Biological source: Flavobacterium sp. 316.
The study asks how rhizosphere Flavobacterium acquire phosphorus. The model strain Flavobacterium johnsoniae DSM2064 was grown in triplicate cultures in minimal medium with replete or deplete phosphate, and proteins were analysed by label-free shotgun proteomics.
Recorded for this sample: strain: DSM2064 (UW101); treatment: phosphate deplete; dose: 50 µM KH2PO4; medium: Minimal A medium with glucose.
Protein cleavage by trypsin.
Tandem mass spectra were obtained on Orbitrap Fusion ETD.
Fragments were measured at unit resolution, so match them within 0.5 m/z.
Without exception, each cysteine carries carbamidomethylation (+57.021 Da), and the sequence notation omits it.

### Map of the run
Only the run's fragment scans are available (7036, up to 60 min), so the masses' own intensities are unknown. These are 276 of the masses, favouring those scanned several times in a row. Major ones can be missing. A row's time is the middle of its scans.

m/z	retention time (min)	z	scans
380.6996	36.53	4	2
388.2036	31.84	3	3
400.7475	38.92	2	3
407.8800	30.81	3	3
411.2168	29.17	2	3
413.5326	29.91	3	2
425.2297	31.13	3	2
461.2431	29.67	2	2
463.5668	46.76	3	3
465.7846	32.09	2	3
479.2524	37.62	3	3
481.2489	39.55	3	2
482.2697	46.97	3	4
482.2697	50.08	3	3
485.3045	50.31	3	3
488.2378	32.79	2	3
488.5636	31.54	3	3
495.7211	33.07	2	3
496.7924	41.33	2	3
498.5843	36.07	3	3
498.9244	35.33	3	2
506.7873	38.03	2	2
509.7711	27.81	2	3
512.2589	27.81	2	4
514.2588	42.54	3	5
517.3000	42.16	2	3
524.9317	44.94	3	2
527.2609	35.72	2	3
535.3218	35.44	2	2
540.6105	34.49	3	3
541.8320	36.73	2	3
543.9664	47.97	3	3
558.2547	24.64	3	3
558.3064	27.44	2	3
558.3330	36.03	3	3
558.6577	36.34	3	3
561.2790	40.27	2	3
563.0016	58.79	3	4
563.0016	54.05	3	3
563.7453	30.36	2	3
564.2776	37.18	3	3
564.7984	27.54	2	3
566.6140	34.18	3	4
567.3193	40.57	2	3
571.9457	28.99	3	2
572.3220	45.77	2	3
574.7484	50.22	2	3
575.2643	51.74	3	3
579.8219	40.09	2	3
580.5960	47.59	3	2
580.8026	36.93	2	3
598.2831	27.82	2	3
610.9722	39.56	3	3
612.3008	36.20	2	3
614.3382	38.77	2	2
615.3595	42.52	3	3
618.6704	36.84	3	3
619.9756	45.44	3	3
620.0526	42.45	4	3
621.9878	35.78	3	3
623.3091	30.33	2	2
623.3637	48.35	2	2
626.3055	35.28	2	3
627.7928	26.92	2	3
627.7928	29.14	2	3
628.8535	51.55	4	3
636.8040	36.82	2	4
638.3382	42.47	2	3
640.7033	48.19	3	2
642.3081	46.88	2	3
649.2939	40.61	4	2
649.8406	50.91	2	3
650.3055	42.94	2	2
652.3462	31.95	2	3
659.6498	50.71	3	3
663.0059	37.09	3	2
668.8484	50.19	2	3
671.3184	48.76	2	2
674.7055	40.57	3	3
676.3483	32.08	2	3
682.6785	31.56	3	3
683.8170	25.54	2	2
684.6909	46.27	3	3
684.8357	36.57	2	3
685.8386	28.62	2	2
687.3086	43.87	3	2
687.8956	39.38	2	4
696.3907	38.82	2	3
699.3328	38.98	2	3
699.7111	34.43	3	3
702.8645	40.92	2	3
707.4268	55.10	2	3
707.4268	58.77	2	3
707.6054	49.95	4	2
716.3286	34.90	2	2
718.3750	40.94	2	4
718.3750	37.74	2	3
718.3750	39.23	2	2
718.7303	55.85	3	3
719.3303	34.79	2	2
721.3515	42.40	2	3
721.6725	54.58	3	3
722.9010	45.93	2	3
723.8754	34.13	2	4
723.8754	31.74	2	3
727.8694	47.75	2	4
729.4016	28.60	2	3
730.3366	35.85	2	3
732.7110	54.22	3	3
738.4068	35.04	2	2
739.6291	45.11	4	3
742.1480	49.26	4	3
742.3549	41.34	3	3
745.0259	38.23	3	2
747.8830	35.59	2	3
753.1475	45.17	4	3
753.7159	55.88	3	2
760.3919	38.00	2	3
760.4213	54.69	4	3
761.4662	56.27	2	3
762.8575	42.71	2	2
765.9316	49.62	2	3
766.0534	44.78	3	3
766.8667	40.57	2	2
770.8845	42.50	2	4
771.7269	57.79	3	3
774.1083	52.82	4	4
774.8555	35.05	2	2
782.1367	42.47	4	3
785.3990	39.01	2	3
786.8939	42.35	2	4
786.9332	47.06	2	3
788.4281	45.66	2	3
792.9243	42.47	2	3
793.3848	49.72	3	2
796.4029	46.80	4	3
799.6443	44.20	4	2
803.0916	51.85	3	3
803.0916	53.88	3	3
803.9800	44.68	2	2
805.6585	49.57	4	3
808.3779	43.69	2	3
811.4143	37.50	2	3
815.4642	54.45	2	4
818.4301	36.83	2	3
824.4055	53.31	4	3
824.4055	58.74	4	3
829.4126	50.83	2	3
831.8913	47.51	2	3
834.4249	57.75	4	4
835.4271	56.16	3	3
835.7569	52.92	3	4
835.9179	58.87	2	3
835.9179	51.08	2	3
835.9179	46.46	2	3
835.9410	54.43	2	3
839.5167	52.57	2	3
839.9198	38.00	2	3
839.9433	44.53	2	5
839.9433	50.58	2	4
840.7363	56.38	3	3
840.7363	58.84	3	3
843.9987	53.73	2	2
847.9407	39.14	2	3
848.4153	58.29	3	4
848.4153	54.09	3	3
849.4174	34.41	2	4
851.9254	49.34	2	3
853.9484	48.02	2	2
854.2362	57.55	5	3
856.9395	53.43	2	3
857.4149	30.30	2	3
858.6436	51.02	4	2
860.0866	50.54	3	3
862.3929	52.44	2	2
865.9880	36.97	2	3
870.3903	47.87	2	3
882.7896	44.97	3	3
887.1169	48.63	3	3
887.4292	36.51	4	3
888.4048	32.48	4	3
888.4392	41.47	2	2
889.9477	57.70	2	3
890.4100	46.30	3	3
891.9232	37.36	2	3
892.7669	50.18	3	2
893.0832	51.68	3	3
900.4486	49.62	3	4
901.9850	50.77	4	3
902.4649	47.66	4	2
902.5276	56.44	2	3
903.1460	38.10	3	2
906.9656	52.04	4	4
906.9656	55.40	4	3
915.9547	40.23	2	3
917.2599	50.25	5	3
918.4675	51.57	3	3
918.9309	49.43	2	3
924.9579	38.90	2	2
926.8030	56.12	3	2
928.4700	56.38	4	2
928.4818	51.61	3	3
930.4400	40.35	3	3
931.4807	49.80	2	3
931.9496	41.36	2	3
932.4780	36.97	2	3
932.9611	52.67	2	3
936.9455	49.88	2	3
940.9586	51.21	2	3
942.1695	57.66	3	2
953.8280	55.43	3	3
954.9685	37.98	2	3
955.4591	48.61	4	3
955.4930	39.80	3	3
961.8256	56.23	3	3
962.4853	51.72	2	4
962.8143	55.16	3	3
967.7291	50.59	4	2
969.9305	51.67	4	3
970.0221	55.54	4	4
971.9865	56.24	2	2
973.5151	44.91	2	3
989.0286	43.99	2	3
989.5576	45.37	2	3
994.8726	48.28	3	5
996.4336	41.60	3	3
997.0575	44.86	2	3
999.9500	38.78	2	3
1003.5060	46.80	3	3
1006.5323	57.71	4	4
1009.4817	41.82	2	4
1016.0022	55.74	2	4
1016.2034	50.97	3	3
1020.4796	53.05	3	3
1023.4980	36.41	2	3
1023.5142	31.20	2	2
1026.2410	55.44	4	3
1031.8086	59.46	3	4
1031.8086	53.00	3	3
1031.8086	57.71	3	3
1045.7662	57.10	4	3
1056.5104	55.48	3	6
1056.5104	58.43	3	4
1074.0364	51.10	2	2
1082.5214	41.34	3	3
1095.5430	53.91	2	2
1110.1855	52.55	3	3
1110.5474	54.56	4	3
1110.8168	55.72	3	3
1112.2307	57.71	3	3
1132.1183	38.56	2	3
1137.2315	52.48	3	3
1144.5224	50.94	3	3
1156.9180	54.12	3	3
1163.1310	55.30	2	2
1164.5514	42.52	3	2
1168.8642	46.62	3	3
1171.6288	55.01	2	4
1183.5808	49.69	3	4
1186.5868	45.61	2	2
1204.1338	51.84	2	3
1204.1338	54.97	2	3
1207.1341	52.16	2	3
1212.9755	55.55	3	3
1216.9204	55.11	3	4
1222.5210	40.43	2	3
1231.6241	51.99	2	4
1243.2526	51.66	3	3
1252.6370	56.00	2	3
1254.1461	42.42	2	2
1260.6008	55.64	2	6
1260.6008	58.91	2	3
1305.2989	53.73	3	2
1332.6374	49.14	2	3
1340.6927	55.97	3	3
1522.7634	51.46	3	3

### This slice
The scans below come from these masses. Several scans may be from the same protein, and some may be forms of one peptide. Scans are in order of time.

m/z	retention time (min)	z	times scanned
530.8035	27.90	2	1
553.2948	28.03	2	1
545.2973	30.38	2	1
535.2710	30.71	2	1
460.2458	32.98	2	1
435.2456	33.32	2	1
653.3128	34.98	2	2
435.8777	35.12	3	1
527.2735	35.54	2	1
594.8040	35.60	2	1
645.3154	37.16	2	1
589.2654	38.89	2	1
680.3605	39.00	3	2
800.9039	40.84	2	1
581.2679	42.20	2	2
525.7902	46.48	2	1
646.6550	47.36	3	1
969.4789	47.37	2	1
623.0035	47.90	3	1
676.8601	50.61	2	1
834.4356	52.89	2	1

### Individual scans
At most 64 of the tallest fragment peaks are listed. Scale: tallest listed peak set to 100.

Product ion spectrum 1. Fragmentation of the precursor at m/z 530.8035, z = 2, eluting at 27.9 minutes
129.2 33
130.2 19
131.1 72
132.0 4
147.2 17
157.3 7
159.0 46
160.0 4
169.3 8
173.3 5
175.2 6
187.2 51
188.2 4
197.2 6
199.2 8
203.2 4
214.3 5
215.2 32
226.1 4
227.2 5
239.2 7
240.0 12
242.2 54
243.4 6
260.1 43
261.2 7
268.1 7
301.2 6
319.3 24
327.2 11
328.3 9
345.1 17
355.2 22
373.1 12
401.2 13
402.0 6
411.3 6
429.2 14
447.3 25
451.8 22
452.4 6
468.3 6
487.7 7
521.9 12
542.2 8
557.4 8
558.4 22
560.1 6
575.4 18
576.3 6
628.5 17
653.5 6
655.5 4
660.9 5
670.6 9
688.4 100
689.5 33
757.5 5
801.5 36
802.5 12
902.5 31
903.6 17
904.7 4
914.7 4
Fragment ions: 147.2 is y1+, 319.3 is y3+, 447.3 is y4+, 575.4 is y5+, 688.4 is y6+, 801.5 is y7+, 401.2 is y7++, 902.5 is y8+, 451.8 is y8++, 159.0 is b2+, 260.1 is b3+, 373.1 is b4+, 914.7 is b9+, 129.2 is y1-H2O+, 301.2 is y3-H2O+, 429.2 is y4-H2O+, 557.4 is y5-H2O+, 558.4 is y5-NH3+, 242.2 is b3-H2O+, 355.2 is b4-H2O+, 468.3 is b5-H2O+, 131.1 is a2+, 345.1 is y6++ or a4+, 521.9 is parent-H2O++, 576.3 is y5+ isotope, 689.5 is y6+ isotope, 802.5 is y7+ isotope, 903.6 is y8+ isotope
Ranked matches: {"SATILQKGDK": "99%"}
Source protein: RagB/SusD domain-containing protein (NU08_4293, A0A444VSV8, Flavobacterium anhuiense)

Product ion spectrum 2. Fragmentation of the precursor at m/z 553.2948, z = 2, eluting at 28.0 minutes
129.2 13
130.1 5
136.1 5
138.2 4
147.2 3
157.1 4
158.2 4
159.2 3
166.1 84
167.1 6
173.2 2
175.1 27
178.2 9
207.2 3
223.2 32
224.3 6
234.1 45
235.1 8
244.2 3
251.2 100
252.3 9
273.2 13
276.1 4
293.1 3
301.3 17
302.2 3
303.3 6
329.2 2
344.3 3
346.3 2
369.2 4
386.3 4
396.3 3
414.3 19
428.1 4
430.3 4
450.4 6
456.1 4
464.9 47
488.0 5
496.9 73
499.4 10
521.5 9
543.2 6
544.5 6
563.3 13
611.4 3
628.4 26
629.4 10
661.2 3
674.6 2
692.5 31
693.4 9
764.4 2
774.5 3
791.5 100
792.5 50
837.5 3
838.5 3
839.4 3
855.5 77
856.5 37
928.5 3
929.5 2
Fragment ions: 175.1 is y1+, 303.3 is y2+, 450.4 is y3+, 563.3 is y4+, 692.5 is y5+, 855.5 is y6+, 496.9 is y7++, 251.2 is b2+, 414.3 is b3+, 157.1 is y1-H2O+, 837.5 is y6-H2O+, 838.5 is y6-NH3+, 396.3 is b3-H2O+, 223.2 is a2+, 386.3 is a3+, 628.4 is a5+, 136.1 is imm Y, 693.4 is y5+ isotope, 856.5 is y6+ isotope
Ranked matches: {"IHYEIM(ox)KR": "99%"}
Source protein: RagB/SusD domain-containing protein (NU08_4293, A0A444VSV8, Flavobacterium anhuiense)

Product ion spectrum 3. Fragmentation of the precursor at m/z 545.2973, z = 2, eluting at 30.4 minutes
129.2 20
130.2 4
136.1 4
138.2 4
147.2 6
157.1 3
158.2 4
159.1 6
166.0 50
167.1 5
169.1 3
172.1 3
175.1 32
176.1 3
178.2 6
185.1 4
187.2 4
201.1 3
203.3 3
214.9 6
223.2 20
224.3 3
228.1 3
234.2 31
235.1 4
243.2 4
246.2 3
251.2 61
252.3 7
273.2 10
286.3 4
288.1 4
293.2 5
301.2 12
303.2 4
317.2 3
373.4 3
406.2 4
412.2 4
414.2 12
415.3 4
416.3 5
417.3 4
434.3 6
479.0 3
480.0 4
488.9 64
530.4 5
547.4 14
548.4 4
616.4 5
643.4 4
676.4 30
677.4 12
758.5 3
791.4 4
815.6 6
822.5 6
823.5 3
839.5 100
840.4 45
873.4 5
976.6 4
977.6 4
Relative to scan 2, this peptide measures about 16.00 Da lighter. Recurring here: scan 2's b2+, b3+, y1+ and y2+. Moved by the same mass, divided by the ion's charge: scan 2's y3+ to 434.3, y4+ to 547.4, y5+ to 676.4, y6+ to 839.5, y7++ to 488.9.
Fragment ions: 175.1 is y1+, 303.2 is y2+, 434.3 is y3+, 547.4 is y4+, 676.4 is y5+, 839.5 is y6+, 976.6 is y7+, 488.9 is y7++, 251.2 is b2+, 414.2 is b3+, 157.1 is y1-H2O+, 158.2 is y1-NH3+, 286.3 is y2-NH3+, 416.3 is y3-H2O+, 530.4 is y4-NH3+, 822.5 is y6-NH3+, 223.2 is a2+, 136.1 is imm Y, 415.3 is b3+ isotope, 548.4 is y4+ isotope, 677.4 is y5+ isotope, 823.5 is y6-NH3+ isotope, 840.4 is y6+ isotope
Ranked matches: {"IHYEIMKR": "99%"}
Source protein: RagB/SusD domain-containing protein (NU08_4293, A0A444VSV8, Flavobacterium anhuiense)

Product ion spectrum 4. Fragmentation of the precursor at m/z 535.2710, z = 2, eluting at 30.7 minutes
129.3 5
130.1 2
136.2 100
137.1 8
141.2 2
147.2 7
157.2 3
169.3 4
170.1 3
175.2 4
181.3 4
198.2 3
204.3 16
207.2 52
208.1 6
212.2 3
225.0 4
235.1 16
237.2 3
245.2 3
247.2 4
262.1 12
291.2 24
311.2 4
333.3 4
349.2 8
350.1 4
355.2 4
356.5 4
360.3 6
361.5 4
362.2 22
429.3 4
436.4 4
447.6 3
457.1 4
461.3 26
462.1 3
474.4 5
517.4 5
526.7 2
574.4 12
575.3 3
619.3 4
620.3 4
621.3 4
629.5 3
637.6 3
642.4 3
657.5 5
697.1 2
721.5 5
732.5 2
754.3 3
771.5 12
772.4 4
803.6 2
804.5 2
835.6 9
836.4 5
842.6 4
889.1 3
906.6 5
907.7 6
Fragment ions: 147.2 is y1+, 204.3 is y2+, 291.2 is y3+, 362.2 is y4+, 461.3 is y5+, 574.4 is y6+, 721.5 is y7+, 835.6 is y8+, 235.1 is b2+, 349.2 is b3+, 207.2 is a2+, 462.1 is y5+ isotope, 575.3 is y6+ isotope, 836.4 is y8+ isotope
Ranked matches: {"YANM(ox)IVASGK": "99%"}
Source protein: RagB/SusD domain-containing protein (NU08_4293, A0A444VSV8, Flavobacterium anhuiense)

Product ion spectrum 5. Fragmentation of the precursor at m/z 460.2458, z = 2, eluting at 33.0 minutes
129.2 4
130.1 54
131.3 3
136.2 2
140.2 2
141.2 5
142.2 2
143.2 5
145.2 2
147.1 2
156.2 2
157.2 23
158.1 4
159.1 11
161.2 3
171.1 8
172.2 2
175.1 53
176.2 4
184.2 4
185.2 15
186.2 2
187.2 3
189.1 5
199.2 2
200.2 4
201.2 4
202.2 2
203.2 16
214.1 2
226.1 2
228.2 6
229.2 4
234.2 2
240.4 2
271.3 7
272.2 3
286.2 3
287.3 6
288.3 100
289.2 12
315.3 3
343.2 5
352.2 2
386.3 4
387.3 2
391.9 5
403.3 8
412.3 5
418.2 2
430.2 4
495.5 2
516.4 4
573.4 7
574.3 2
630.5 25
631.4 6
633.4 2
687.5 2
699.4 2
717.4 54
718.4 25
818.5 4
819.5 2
Fragment ions: -
Ranked matches: none found

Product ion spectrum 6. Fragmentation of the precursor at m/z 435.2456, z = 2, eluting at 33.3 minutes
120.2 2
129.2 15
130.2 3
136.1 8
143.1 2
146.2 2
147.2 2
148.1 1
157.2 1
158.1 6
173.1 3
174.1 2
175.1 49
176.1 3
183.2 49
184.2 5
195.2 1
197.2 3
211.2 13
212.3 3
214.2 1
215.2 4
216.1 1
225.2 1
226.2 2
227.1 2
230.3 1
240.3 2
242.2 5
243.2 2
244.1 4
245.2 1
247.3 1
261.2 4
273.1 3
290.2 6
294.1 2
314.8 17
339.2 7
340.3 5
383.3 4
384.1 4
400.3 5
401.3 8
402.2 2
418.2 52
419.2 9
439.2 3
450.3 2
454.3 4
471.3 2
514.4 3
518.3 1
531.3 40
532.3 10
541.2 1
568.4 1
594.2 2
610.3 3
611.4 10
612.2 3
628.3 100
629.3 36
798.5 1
Fragment ions: 175.1 is y1+, 290.2 is y2+, 418.2 is y3+, 531.3 is y4+, 628.3 is y5+, 314.8 is y5++, 129.2 is b2+, 242.2 is b3+, 339.2 is b4+, 158.1 is y1-NH3+, 273.1 is y2-NH3+, 401.3 is y3-NH3+, 514.4 is y4-NH3+, 610.3 is y5-H2O+, 611.4 is y5-NH3+, 402.2 is y3-NH3+ isotope, 419.2 is y3+ isotope, 532.3 is y4+ isotope, 612.2 is y5-NH3+ isotope, 629.3 is y5+ isotope
Ranked matches: {"AGIPIQDR": "99%"}
Source protein: RagB/SusD domain-containing protein (NU08_4293, A0A444VSV8, Flavobacterium anhuiense)

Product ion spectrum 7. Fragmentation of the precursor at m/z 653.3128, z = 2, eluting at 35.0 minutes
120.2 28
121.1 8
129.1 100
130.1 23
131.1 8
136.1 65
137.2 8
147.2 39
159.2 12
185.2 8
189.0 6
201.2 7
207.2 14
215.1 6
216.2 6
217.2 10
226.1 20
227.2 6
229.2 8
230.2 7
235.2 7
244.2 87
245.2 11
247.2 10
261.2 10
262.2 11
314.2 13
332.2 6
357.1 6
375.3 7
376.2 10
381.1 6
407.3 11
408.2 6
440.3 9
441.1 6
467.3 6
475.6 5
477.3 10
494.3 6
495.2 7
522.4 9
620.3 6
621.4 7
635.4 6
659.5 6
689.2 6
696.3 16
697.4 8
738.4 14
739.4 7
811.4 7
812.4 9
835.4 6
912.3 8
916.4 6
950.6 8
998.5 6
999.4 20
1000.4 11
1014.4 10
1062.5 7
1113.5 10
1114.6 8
Fragment ions: 147.2 is y1+, 244.2 is y2+, 407.3 is y3+, 494.3 is y4+, 738.4 is y6+, 1014.4 is y8+, 812.4 is b6+, 1062.5 is b8+, 129.1 is y1-H2O+, 226.1 is y2-H2O+, 477.3 is y4-NH3+, 120.2 is imm F, 136.1 is imm Y, 739.4 is y6+ isotope
Ranked matches: {"KYM(ox)EPFSYPK": "99%"}
Source protein: RagB/SusD domain-containing protein (NU08_4293, A0A444VSV8, Flavobacterium anhuiense)

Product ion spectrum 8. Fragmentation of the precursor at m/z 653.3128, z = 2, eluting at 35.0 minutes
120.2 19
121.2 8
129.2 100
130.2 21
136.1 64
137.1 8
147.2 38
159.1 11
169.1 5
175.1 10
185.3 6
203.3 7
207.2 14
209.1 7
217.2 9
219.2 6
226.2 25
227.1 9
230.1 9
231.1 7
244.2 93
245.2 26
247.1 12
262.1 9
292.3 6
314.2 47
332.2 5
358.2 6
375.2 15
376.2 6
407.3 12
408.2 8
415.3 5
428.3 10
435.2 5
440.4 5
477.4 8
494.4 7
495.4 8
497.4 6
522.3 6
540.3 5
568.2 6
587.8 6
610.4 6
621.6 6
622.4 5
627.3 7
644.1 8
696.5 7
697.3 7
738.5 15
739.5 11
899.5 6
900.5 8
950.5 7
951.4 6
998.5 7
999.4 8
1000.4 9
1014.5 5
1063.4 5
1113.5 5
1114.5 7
Same precursor as scan 7 and at about the same time. Shared peaks include that scan's y1+, y2+, y3+, y4+, y6+ and y8+.
Fragment ions: 147.2 is y1+, 244.2 is y2+, 407.3 is y3+, 494.4 is y4+, 738.5 is y6+, 1014.5 is y8+, 292.3 is b2+, 568.2 is b4+, 899.5 is b7+, 129.2 is y1-H2O+, 226.2 is y2-H2O+, 477.4 is y4-NH3+, 540.3 is a4+, 644.1 is parent-H2O++, 120.2 is imm F, 136.1 is imm Y
Ranked matches: {"KYM(ox)EPFSYPK": "99%"}
Source protein: RagB/SusD domain-containing protein (NU08_4293, A0A444VSV8, Flavobacterium anhuiense)

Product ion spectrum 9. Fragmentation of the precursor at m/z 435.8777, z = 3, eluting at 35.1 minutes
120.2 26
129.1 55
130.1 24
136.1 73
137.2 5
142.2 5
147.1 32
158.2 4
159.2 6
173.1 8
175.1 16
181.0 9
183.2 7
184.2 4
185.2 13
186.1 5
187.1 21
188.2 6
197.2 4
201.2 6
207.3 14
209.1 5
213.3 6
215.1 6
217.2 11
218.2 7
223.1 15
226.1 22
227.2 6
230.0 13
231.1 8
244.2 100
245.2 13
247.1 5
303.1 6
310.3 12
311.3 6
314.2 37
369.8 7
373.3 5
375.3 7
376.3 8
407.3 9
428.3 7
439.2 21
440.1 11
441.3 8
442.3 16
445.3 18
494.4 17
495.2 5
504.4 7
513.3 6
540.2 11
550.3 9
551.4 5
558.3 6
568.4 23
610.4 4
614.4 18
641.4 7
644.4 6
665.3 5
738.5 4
The same neutral mass as scan 7, in a different charge state and at about the same time. The peaks in common include that scan's y1+, y2+, y3+, y4+ and y6+.
Fragment ions: 147.1 is y1+, 244.2 is y2+, 407.3 is y3+, 494.4 is y4+, 641.4 is y5+, 738.5 is y6+, 369.8 is y6++, 439.2 is b3+, 568.4 is b4+, 665.3 is b5+, 129.1 is y1-H2O+, 226.1 is y2-H2O+, 550.3 is b4-H2O+, 120.2 is imm F, 136.1 is imm Y, 495.2 is y4+ isotope
Ranked matches: {"KYM(ox)EPFSYPK": "99%"}
Source protein: RagB/SusD domain-containing protein (NU08_4293, A0A444VSV8, Flavobacterium anhuiense)

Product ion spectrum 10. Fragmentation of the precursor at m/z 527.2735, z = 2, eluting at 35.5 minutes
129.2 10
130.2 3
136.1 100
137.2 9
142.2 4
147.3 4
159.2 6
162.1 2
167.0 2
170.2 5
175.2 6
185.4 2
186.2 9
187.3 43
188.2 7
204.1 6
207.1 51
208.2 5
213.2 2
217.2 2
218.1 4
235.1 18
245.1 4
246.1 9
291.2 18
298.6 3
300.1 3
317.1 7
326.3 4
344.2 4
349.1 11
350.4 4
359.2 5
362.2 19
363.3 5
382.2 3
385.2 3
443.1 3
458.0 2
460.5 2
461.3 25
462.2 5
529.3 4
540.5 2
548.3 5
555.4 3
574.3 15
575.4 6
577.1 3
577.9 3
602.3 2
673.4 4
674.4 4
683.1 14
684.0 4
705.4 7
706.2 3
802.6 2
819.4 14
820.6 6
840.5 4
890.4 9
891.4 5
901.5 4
Compared with scan 4, the neutral mass is about 15.99 Da lighter. Shared peaks include scan 4's b2+, b3+, y1+, y2+, y3+, y4+, y5+ and y6+. Shifted by that mass: that scan's y7+ to 705.4, y8+ to 819.4.
Fragment ions: 147.3 is y1+, 204.1 is y2+, 291.2 is y3+, 362.2 is y4+, 461.3 is y5+, 574.3 is y6+, 705.4 is y7+, 819.4 is y8+, 235.1 is b2+, 349.1 is b3+, 129.2 is y1-H2O+, 186.2 is y2-H2O+, 207.1 is a2+, 890.4 is y9+ or b9-NH3+, 363.3 is y4+ isotope, 575.4 is y6+ isotope, 706.2 is y7+ isotope, 820.6 is y8+ isotope
Ranked matches: {"YANMIVASGK": "99%"}
Source protein: RagB/SusD domain-containing protein (NU08_4293, A0A444VSV8, Flavobacterium anhuiense)

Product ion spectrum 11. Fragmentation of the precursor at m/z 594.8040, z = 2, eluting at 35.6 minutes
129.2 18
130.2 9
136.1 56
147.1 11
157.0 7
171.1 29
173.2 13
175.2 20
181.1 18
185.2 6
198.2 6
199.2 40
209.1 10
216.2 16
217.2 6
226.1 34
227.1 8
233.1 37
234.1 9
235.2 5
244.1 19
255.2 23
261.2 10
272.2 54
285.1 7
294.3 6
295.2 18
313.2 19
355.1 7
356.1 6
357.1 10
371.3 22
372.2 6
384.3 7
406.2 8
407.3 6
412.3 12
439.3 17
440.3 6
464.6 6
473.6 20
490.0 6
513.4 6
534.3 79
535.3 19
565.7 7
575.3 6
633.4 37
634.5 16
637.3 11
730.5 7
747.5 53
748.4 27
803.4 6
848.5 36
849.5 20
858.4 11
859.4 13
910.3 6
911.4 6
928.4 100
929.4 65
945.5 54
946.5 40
Fragment ions: 175.2 is y1+, 272.2 is y2+, 371.3 is y3+, 534.3 is y4+, 633.4 is y5+, 747.5 is y6+, 848.5 is y7+, 945.5 is y8+, 473.6 is y8++, 244.1 is b2+, 255.2 is y2-NH3+, 730.5 is y6-NH3+, 226.1 is b2-H2O+, 637.3 is b6-H2O+, 216.2 is a2+, 313.2 is a3+, 136.1 is imm Y, 372.2 is y3+ isotope, 535.3 is y4+ isotope, 634.5 is y5+ isotope, 748.4 is y6+ isotope, 849.5 is y7+ isotope, 946.5 is y8+ isotope
Ranked matches: {"ENPTNVYVPR": "99%"}
Source protein: RagB/SusD domain-containing protein (NU08_4293, A0A444VSV8, Flavobacterium anhuiense)

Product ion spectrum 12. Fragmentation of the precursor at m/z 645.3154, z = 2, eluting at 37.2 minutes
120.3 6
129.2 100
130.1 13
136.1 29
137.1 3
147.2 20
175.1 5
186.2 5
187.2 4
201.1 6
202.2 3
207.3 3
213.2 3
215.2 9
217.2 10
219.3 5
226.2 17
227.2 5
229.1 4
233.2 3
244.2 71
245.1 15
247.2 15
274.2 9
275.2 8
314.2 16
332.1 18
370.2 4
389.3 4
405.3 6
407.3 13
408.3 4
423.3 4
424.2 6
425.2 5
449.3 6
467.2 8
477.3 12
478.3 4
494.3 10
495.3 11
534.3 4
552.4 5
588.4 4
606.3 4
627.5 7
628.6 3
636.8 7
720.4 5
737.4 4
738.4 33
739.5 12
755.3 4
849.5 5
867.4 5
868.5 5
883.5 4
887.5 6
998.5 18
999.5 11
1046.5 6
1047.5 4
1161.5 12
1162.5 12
Against scan 7, the neutral mass is about 15.99 Da lighter. The peaks in common include that scan's y1+, y2+, y3+, y4+ and y6+. Shifted by that mass: scan 7's b8+ to 1046.5, y8+ to 998.5.
Fragment ions: 147.2 is y1+, 244.2 is y2+, 407.3 is y3+, 494.3 is y4+, 738.4 is y6+, 867.4 is y7+, 998.5 is y8+, 1161.5 is y9+, 423.3 is b3+, 883.5 is b7+, 1046.5 is b8+, 129.2 is y1-H2O+, 226.2 is y2-H2O+, 389.3 is y3-H2O+, 477.3 is y4-NH3+, 720.4 is y6-H2O+, 849.5 is y7-H2O+, 274.2 is b2-H2O+, 405.3 is b3-H2O+, 534.3 is b4-H2O+, 136.1 is imm Y, 408.3 is y3+ isotope, 478.3 is y4-NH3+ isotope, 739.5 is y6+ isotope, 999.5 is y8+ isotope, 1047.5 is b8+ isotope
Ranked matches: {"KYMEPFSYPK": "99%"}
Source protein: RagB/SusD domain-containing protein (NU08_4293, A0A444VSV8, Flavobacterium anhuiense)

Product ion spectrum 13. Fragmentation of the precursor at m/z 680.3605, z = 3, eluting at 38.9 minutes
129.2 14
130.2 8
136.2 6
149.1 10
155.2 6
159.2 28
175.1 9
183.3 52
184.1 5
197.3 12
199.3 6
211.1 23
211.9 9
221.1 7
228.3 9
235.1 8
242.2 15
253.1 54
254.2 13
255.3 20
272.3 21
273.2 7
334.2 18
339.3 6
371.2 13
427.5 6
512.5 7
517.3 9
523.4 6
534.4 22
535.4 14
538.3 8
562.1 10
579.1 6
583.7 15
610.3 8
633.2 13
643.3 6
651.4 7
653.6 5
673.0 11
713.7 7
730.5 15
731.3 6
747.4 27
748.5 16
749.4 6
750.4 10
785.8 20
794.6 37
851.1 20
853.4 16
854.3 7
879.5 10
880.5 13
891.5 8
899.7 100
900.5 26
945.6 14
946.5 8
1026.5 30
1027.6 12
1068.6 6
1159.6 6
Against scan 11, this peptide measures about 850.47 Da heavier. The peaks in common include that scan's y1+, y2+, y3+, y4+, y6+ and y8+.
Fragment ions: 175.1 is y1+, 272.3 is y2+, 371.2 is y3+, 534.4 is y4+, 747.4 is y6+, 945.6 is y8+, 673.0 is y11++, 794.6 is y13++, 851.1 is y14++, 899.7 is y15++, 129.2 is b2+, 242.2 is b3+, 339.3 is b4+, 517.3 is y4-NH3+, 730.5 is y12++ or y6-NH3+, 136.2 is imm Y, 748.5 is y6+ isotope, 946.5 is y8+ isotope
Ranked matches: {"AGIPIQDRENPTNVYVPR": "99%"}
Source protein: RagB/SusD domain-containing protein (NU08_4293, A0A444VSV8, Flavobacterium anhuiense)

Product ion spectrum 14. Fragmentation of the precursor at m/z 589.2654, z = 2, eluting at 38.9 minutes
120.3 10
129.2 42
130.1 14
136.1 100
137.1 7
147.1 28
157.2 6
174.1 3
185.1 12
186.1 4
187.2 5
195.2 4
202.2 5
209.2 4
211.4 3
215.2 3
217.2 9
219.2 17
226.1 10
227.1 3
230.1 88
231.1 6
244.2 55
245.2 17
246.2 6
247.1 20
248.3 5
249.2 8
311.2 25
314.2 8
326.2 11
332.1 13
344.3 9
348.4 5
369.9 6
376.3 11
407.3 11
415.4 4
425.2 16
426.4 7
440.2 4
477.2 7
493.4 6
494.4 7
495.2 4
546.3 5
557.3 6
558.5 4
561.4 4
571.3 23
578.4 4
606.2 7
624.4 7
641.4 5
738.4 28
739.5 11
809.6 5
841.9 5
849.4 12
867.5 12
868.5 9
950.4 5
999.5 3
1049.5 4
Compared with scan 7, this peptide measures about 128.09 Da lighter. Recurring here: that scan's y1+, y2+, y3+, y4+ and y6+.
Fragment ions: 147.1 is y1+, 244.2 is y2+, 407.3 is y3+, 494.4 is y4+, 641.4 is y5+, 738.4 is y6+, 369.9 is y6++, 867.5 is y7+, 311.2 is b2+, 440.2 is b3+, 129.2 is y1-H2O+, 226.1 is y2-H2O+, 477.2 is y4-NH3+, 624.4 is y5-NH3+, 849.4 is y7-H2O+, 425.2 is y7-H2O++, 120.3 is imm F, 739.5 is y6+ isotope
Ranked matches: {"YM(ox)EPFSYPK": "99%"}
Source protein: RagB/SusD domain-containing protein (NU08_4293, A0A444VSV8, Flavobacterium anhuiense)

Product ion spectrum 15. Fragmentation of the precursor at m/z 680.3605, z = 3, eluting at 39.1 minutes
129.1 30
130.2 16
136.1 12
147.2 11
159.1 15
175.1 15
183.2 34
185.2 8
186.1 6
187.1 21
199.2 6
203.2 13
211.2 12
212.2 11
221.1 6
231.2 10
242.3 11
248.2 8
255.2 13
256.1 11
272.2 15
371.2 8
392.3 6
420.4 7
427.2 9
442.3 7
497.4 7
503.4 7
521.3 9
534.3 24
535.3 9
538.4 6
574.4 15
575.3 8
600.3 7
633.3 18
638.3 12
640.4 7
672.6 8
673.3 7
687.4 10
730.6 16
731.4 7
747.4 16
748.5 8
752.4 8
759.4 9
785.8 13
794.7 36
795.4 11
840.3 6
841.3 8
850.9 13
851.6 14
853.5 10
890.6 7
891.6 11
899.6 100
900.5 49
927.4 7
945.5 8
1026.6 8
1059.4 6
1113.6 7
The same precursor as scan 13 and at about the same time. Recurring here: that scan's y2+, y3+, y4+, y6+, y8+, y13++, y14++ and y15++.
Fragment ions: 175.1 is y1+, 272.2 is y2+, 371.2 is y3+, 534.3 is y4+, 633.3 is y5+, 747.4 is y6+, 945.5 is y8+, 1059.4 is y9+, 730.6 is y12++, 794.7 is y13++, 850.9 is y14++, 899.6 is y15++, 600.3 is y15+++, 129.1 is b2+, 242.3 is b3+, 255.2 is y2-NH3+, 521.3 is y9-H2O++, 890.6 is y15-H2O++, 136.1 is imm Y, 535.3 is y4+ isotope, 748.5 is y6+ isotope
Ranked matches: {"AGIPIQDRENPTNVYVPR": "99%"}
Source protein: RagB/SusD domain-containing protein (NU08_4293, A0A444VSV8, Flavobacterium anhuiense)

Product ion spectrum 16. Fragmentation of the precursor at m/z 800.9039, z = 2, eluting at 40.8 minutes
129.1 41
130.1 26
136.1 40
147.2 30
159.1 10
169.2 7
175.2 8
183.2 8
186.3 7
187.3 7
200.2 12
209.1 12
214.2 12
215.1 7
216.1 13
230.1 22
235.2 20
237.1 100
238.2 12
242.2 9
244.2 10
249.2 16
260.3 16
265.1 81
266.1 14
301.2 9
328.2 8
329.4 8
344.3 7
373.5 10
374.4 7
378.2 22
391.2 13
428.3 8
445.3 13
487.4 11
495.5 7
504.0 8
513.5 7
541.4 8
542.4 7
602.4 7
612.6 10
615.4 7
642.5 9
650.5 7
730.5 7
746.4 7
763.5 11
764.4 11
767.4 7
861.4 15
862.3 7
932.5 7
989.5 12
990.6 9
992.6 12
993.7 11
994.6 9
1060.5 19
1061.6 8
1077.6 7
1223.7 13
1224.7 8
Fragment ions: 147.2 is y1+, 260.3 is y2+, 445.3 is y4+, 746.4 is y6+, 861.4 is y7+, 989.5 is y8+, 495.5 is y8++, 1060.5 is y9+, 1223.7 is y10+, 265.1 is b2+, 378.2 is b3+, 541.4 is b4+, 129.1 is y1-H2O+, 242.2 is y2-H2O+, 237.1 is a2+, 136.1 is imm Y, 159.1 is imm W, 862.3 is y7+ isotope, 990.6 is y8+ isotope, 1061.6 is y9+ isotope, 1224.7 is y10+ isotope
Ranked matches: {"TYLYAKDWDNAIK": "99%"}
Source protein: RagB/SusD domain-containing protein (NU08_4293, A0A444VSV8, Flavobacterium anhuiense)

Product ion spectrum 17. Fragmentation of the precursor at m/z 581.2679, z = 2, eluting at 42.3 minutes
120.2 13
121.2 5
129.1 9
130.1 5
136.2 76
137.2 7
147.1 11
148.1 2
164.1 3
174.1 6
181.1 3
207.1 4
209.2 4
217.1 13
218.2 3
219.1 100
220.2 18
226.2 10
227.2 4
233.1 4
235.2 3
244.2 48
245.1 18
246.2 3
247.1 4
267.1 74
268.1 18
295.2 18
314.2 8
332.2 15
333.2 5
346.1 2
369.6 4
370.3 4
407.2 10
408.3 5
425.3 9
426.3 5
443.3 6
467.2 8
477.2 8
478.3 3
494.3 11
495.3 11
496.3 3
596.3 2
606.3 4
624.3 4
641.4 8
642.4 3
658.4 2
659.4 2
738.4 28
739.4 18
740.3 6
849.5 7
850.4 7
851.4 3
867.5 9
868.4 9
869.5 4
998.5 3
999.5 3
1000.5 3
Compared with scan 14, this peptide measures about 15.99 Da lighter. The peaks in common include scan 14's y1+, y2+, y3+, y4+, y5+, y6+ and y7+. Shifted by that mass: scan 14's b2+ to 295.2.
Fragment ions: 147.1 is y1+, 244.2 is y2+, 407.2 is y3+, 494.3 is y4+, 641.4 is y5+, 738.4 is y6+, 867.5 is y7+, 998.5 is y8+, 295.2 is b2+, 129.1 is y1-H2O+, 226.2 is y2-H2O+, 477.2 is y4-NH3+, 624.3 is y5-NH3+, 849.5 is y7-H2O+, 425.3 is y7-H2O++, 267.1 is a2+, 120.2 is imm F, 478.3 is y4-NH3+ isotope, 642.4 is y5+ isotope
Ranked matches: {"YMEPFSYPK": "99%"}
Source protein: RagB/SusD domain-containing protein (NU08_4293, A0A444VSV8, Flavobacterium anhuiense)

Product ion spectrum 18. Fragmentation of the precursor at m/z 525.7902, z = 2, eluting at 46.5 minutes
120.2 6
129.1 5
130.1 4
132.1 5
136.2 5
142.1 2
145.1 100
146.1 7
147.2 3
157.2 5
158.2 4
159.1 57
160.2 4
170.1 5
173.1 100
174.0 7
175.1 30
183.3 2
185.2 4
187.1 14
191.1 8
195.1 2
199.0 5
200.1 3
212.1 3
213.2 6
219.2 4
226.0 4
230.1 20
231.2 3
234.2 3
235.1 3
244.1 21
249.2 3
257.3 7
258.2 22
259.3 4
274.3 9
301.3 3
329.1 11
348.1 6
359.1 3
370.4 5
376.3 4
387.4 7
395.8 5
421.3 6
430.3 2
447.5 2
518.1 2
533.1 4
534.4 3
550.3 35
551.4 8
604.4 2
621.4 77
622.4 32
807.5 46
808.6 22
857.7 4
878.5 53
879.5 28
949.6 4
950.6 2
Fragment ions: 175.1 is y1+, 274.3 is y2+, 387.4 is y3+, 550.3 is y4+, 621.4 is y5+, 807.5 is y6+, 878.5 is y7+, 949.6 is y8+, 173.1 is b2+, 244.1 is b3+, 430.3 is b4+, 157.2 is y1-H2O+, 604.4 is y5-NH3+, 145.1 is a2+, 136.2 is imm Y, 159.1 is imm W, 551.4 is y4+ isotope, 622.4 is y5+ isotope, 808.6 is y6+ isotope, 879.5 is y7+ isotope, 950.6 is y8+ isotope
Ranked matches: {"TAAWAYLVR": "99%"}
Source protein: RagB/SusD domain-containing protein (NU08_4293, A0A444VSV8, Flavobacterium anhuiense)

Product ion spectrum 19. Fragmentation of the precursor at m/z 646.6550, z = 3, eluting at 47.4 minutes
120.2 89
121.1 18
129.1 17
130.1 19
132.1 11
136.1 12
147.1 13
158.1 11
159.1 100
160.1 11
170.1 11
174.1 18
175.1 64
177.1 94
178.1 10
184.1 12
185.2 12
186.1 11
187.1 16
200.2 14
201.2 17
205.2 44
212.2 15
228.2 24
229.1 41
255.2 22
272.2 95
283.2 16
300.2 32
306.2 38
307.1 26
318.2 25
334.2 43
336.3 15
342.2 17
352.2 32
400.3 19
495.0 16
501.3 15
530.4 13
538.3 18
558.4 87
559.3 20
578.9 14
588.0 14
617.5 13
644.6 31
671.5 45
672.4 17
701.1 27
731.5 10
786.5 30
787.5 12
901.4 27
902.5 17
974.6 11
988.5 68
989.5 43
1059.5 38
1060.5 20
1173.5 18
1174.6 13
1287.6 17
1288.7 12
Fragment ions: 175.1 is y1+, 272.2 is y2+, 400.3 is y3+, 501.3 is y4+, 558.4 is y5+, 671.5 is y6+, 336.3 is y6++, 786.5 is y7+, 901.4 is y8+, 988.5 is y9+, 495.0 is y9++, 1059.5 is y10+, 530.4 is y10++, 1173.5 is y11+, 1287.6 is y12+, 644.6 is y12++, 701.1 is y13++, 205.2 is b2+, 352.2 is b3+, 538.3 is b4+, 158.1 is y1-NH3+, 255.2 is y2-NH3+, 187.1 is b2-H2O+, 334.2 is b3-H2O+, 177.1 is a2+, 120.2 is imm F, 159.1 is imm W, 559.3 is y5+ isotope, 672.4 is y6+ isotope, 787.5 is y7+ isotope, 902.5 is y8+ isotope, 989.5 is y9+ isotope, 1060.5 is y10+ isotope, 1174.6 is y11+ isotope, 1288.7 is y12+ isotope
Ranked matches: {"GFFWLNNASDDIGTKPR": "99%"}
Source protein: RagB/SusD domain-containing protein (NU08_4293, A0A444VSV8, Flavobacterium anhuiense)

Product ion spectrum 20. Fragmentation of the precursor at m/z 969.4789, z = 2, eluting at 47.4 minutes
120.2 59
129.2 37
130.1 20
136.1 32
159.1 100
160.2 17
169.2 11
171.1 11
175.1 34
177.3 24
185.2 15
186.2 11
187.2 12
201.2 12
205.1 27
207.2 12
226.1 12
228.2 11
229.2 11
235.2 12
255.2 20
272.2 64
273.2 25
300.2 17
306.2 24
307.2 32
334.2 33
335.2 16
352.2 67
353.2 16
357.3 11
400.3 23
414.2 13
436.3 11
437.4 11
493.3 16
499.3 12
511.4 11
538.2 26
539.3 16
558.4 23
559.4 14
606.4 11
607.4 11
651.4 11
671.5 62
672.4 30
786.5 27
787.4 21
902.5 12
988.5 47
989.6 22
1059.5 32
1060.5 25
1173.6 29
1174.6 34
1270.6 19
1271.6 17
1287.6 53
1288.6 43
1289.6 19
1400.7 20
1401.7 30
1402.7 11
Same neutral mass as scan 19, at another charge and at about the same time. Recurring here: scan 19's y3+, y5+, y6+, y7+, y9+, y10+, y11+ and y12+.
Fragment ions: 175.1 is y1+, 272.2 is y2+, 400.3 is y3+, 558.4 is y5+, 671.5 is y6+, 786.5 is y7+, 988.5 is y9+, 1059.5 is y10+, 1173.6 is y11+, 1287.6 is y12+, 1400.7 is y13+, 205.1 is b2+, 352.2 is b3+, 538.2 is b4+, 651.4 is b5+, 255.2 is y2-NH3+, 1270.6 is y12-NH3+, 187.2 is b2-H2O+, 334.2 is b3-H2O+, 120.2 is imm F, 159.1 is imm W, 353.2 is b3+ isotope, 672.4 is y6+ isotope, 989.6 is y9+ isotope, 1060.5 is y10+ isotope, 1271.6 is y12-NH3+ isotope, 1288.6 is y12+ isotope
Ranked matches: {"GFFWLNNASDDIGTKPR": "99%"}
Source protein: RagB/SusD domain-containing protein (NU08_4293, A0A444VSV8, Flavobacterium anhuiense)

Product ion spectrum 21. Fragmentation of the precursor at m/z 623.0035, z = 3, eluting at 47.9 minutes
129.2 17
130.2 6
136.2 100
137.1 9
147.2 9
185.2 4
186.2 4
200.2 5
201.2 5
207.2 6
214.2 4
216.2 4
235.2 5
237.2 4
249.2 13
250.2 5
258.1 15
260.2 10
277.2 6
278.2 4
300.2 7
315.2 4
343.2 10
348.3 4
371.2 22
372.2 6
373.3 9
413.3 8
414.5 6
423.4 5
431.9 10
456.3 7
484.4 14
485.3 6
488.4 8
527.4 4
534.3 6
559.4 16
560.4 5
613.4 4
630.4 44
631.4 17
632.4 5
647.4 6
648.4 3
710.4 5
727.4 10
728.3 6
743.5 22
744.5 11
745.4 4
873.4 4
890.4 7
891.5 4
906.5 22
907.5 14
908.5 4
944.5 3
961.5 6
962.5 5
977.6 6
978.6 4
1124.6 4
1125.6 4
Fragment ions: 147.2 is y1+, 260.2 is y2+, 373.3 is y3+, 488.4 is y4+, 559.4 is y5+, 630.4 is y6+, 743.5 is y7+, 906.5 is y8+, 977.6 is y9+, 200.2 is b2+, 413.3 is b4+, 207.2 is b4++, 484.4 is b5+, 727.4 is b7+, 890.4 is b8+, 961.5 is b9+, 1124.6 is b10+, 129.2 is y1-H2O+, 710.4 is b7-NH3+, 944.5 is b9-NH3+, 456.3 is a5+, 136.2 is imm Y, 485.3 is b5+ isotope, 560.4 is y5+ isotope, 631.4 is y6+ isotope, 728.3 is b7+ isotope, 744.5 is y7+ isotope, 891.5 is b8+ isotope, 907.5 is y8+ isotope, 978.6 is y9+ isotope, 1125.6 is b10+ isotope
Ranked matches: {"AKNVAENYAYIAADLIK": "99%"}
Source protein: RagB/SusD domain-containing protein (NU08_4293, A0A444VSV8, Flavobacterium anhuiense)

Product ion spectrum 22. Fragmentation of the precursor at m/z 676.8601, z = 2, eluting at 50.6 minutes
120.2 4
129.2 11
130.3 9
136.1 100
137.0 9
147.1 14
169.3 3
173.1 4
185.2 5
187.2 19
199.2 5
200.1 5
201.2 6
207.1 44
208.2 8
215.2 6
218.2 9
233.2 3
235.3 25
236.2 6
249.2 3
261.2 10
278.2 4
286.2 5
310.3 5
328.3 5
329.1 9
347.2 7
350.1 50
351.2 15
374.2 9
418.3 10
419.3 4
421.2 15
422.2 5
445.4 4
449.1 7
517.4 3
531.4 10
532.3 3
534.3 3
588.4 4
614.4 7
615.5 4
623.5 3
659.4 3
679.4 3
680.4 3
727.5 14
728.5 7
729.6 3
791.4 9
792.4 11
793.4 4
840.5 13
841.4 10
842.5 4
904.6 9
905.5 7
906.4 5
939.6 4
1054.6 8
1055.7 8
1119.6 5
Fragment ions: 147.1 is y1+, 218.2 is y2+, 347.2 is y3+, 418.3 is y4+, 531.4 is y5+, 791.4 is y7+, 904.6 is y8+, 235.3 is b2+, 350.1 is b3+, 449.1 is b4+, 129.2 is y1-H2O+, 201.2 is y2-NH3+, 329.1 is y3-H2O+, 207.1 is a2+, 421.2 is a4+, 534.3 is a5+, 351.2 is b3+ isotope, 419.3 is y4+ isotope, 532.3 is y5+ isotope
Ranked matches: {"YADVILM(ox)LAEAK": "99%"}
Source protein: RagB/SusD domain-containing protein (NU08_4293, A0A444VSV8, Flavobacterium anhuiense)

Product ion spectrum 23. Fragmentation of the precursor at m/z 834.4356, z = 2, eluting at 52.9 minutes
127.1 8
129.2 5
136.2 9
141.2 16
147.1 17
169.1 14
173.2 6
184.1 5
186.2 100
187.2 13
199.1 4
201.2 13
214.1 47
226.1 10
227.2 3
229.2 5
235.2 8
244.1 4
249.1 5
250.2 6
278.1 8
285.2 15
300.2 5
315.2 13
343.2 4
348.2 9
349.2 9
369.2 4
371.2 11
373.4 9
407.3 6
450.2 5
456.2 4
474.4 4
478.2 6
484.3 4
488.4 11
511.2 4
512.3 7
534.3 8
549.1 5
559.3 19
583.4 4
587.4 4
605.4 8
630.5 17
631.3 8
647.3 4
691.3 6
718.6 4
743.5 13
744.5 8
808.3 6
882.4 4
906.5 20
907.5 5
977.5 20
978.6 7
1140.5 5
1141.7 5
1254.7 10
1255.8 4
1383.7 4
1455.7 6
Against scan 21, this peptide measures about 199.13 Da lighter. Recurring here: scan 21's y1+, y3+, y4+, y5+, y6+, y7+, y8+ and y9+. Shifted by that mass: scan 21's b4+ to 214.1 (b2+ here), b5+ to 285.2 (b3+ here), b8+ to 691.3 (b6+ here).
Fragment ions: 147.1 is y1+, 373.4 is y3+, 488.4 is y4+, 559.3 is y5+, 630.5 is y6+, 743.5 is y7+, 906.5 is y8+, 977.5 is y9+, 1254.7 is y11+, 1383.7 is y12+, 214.1 is b2+, 285.2 is b3+, 691.3 is b6+, 129.2 is y1-H2O+, 511.2 is b5-NH3+, 186.2 is a2+, 136.2 is imm Y, 631.3 is y6+ isotope, 978.6 is y9+ isotope, 1255.8 is y11+ isotope
Ranked matches: {"NVAENYAYIAADLIK": "99%"}
Source protein: RagB/SusD domain-containing protein (NU08_4293, A0A444VSV8, Flavobacterium anhuiense)

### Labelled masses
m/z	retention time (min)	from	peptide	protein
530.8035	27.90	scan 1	SATILQKGDK	RagB/SusD domain-containing protein (A0A444VSV8)
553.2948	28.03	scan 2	IHYEIM(ox)KR	RagB/SusD domain-containing protein (A0A444VSV8)
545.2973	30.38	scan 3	IHYEIMKR	RagB/SusD domain-containing protein (A0A444VSV8)
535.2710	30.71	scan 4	YANM(ox)IVASGK	RagB/SusD domain-containing protein (A0A444VSV8)
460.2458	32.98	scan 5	not assigned	-
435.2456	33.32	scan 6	AGIPIQDR	RagB/SusD domain-containing protein (A0A444VSV8)
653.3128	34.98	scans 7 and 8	KYM(ox)EPFSYPK	RagB/SusD domain-containing protein (A0A444VSV8)
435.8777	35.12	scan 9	KYM(ox)EPFSYPK	RagB/SusD domain-containing protein (A0A444VSV8)
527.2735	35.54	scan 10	YANMIVASGK	RagB/SusD domain-containing protein (A0A444VSV8)
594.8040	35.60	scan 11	ENPTNVYVPR	RagB/SusD domain-containing protein (A0A444VSV8)
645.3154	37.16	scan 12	KYMEPFSYPK	RagB/SusD domain-containing protein (A0A444VSV8)
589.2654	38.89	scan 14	YM(ox)EPFSYPK	RagB/SusD domain-containing protein (A0A444VSV8)
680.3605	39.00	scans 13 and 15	AGIPIQDRENPTNVYVPR	RagB/SusD domain-containing protein (A0A444VSV8)
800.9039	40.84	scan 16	TYLYAKDWDNAIK	RagB/SusD domain-containing protein (A0A444VSV8)
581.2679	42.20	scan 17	YMEPFSYPK	RagB/SusD domain-containing protein (A0A444VSV8)
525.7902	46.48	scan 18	TAAWAYLVR	RagB/SusD domain-containing protein (A0A444VSV8)
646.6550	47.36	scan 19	GFFWLNNASDDIGTKPR	RagB/SusD domain-containing protein (A0A444VSV8)
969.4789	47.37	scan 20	GFFWLNNASDDIGTKPR	RagB/SusD domain-containing protein (A0A444VSV8)
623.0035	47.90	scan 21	AKNVAENYAYIAADLIK	RagB/SusD domain-containing protein (A0A444VSV8)
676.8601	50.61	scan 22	YADVILM(ox)LAEAK	RagB/SusD domain-containing protein (A0A444VSV8)
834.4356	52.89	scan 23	NVAENYAYIAADLIK	RagB/SusD domain-containing protein (A0A444VSV8)

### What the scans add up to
- Scans 1, 2, 3, 4, 6, 7, 8, 9, 10, 11, 12, 13, 14, 15, 16, 17, 18, 19, 20, 21, 22 and 23: 14 peptides of RagB/SusD domain-containing protein (NU08_4293, A0A444VSV8, Flavobacterium anhuiense). These scans cover residues 64-80, 104-111, 156-190, 212-243, 318-327, 356-365 and 394-405 of its 511 residues.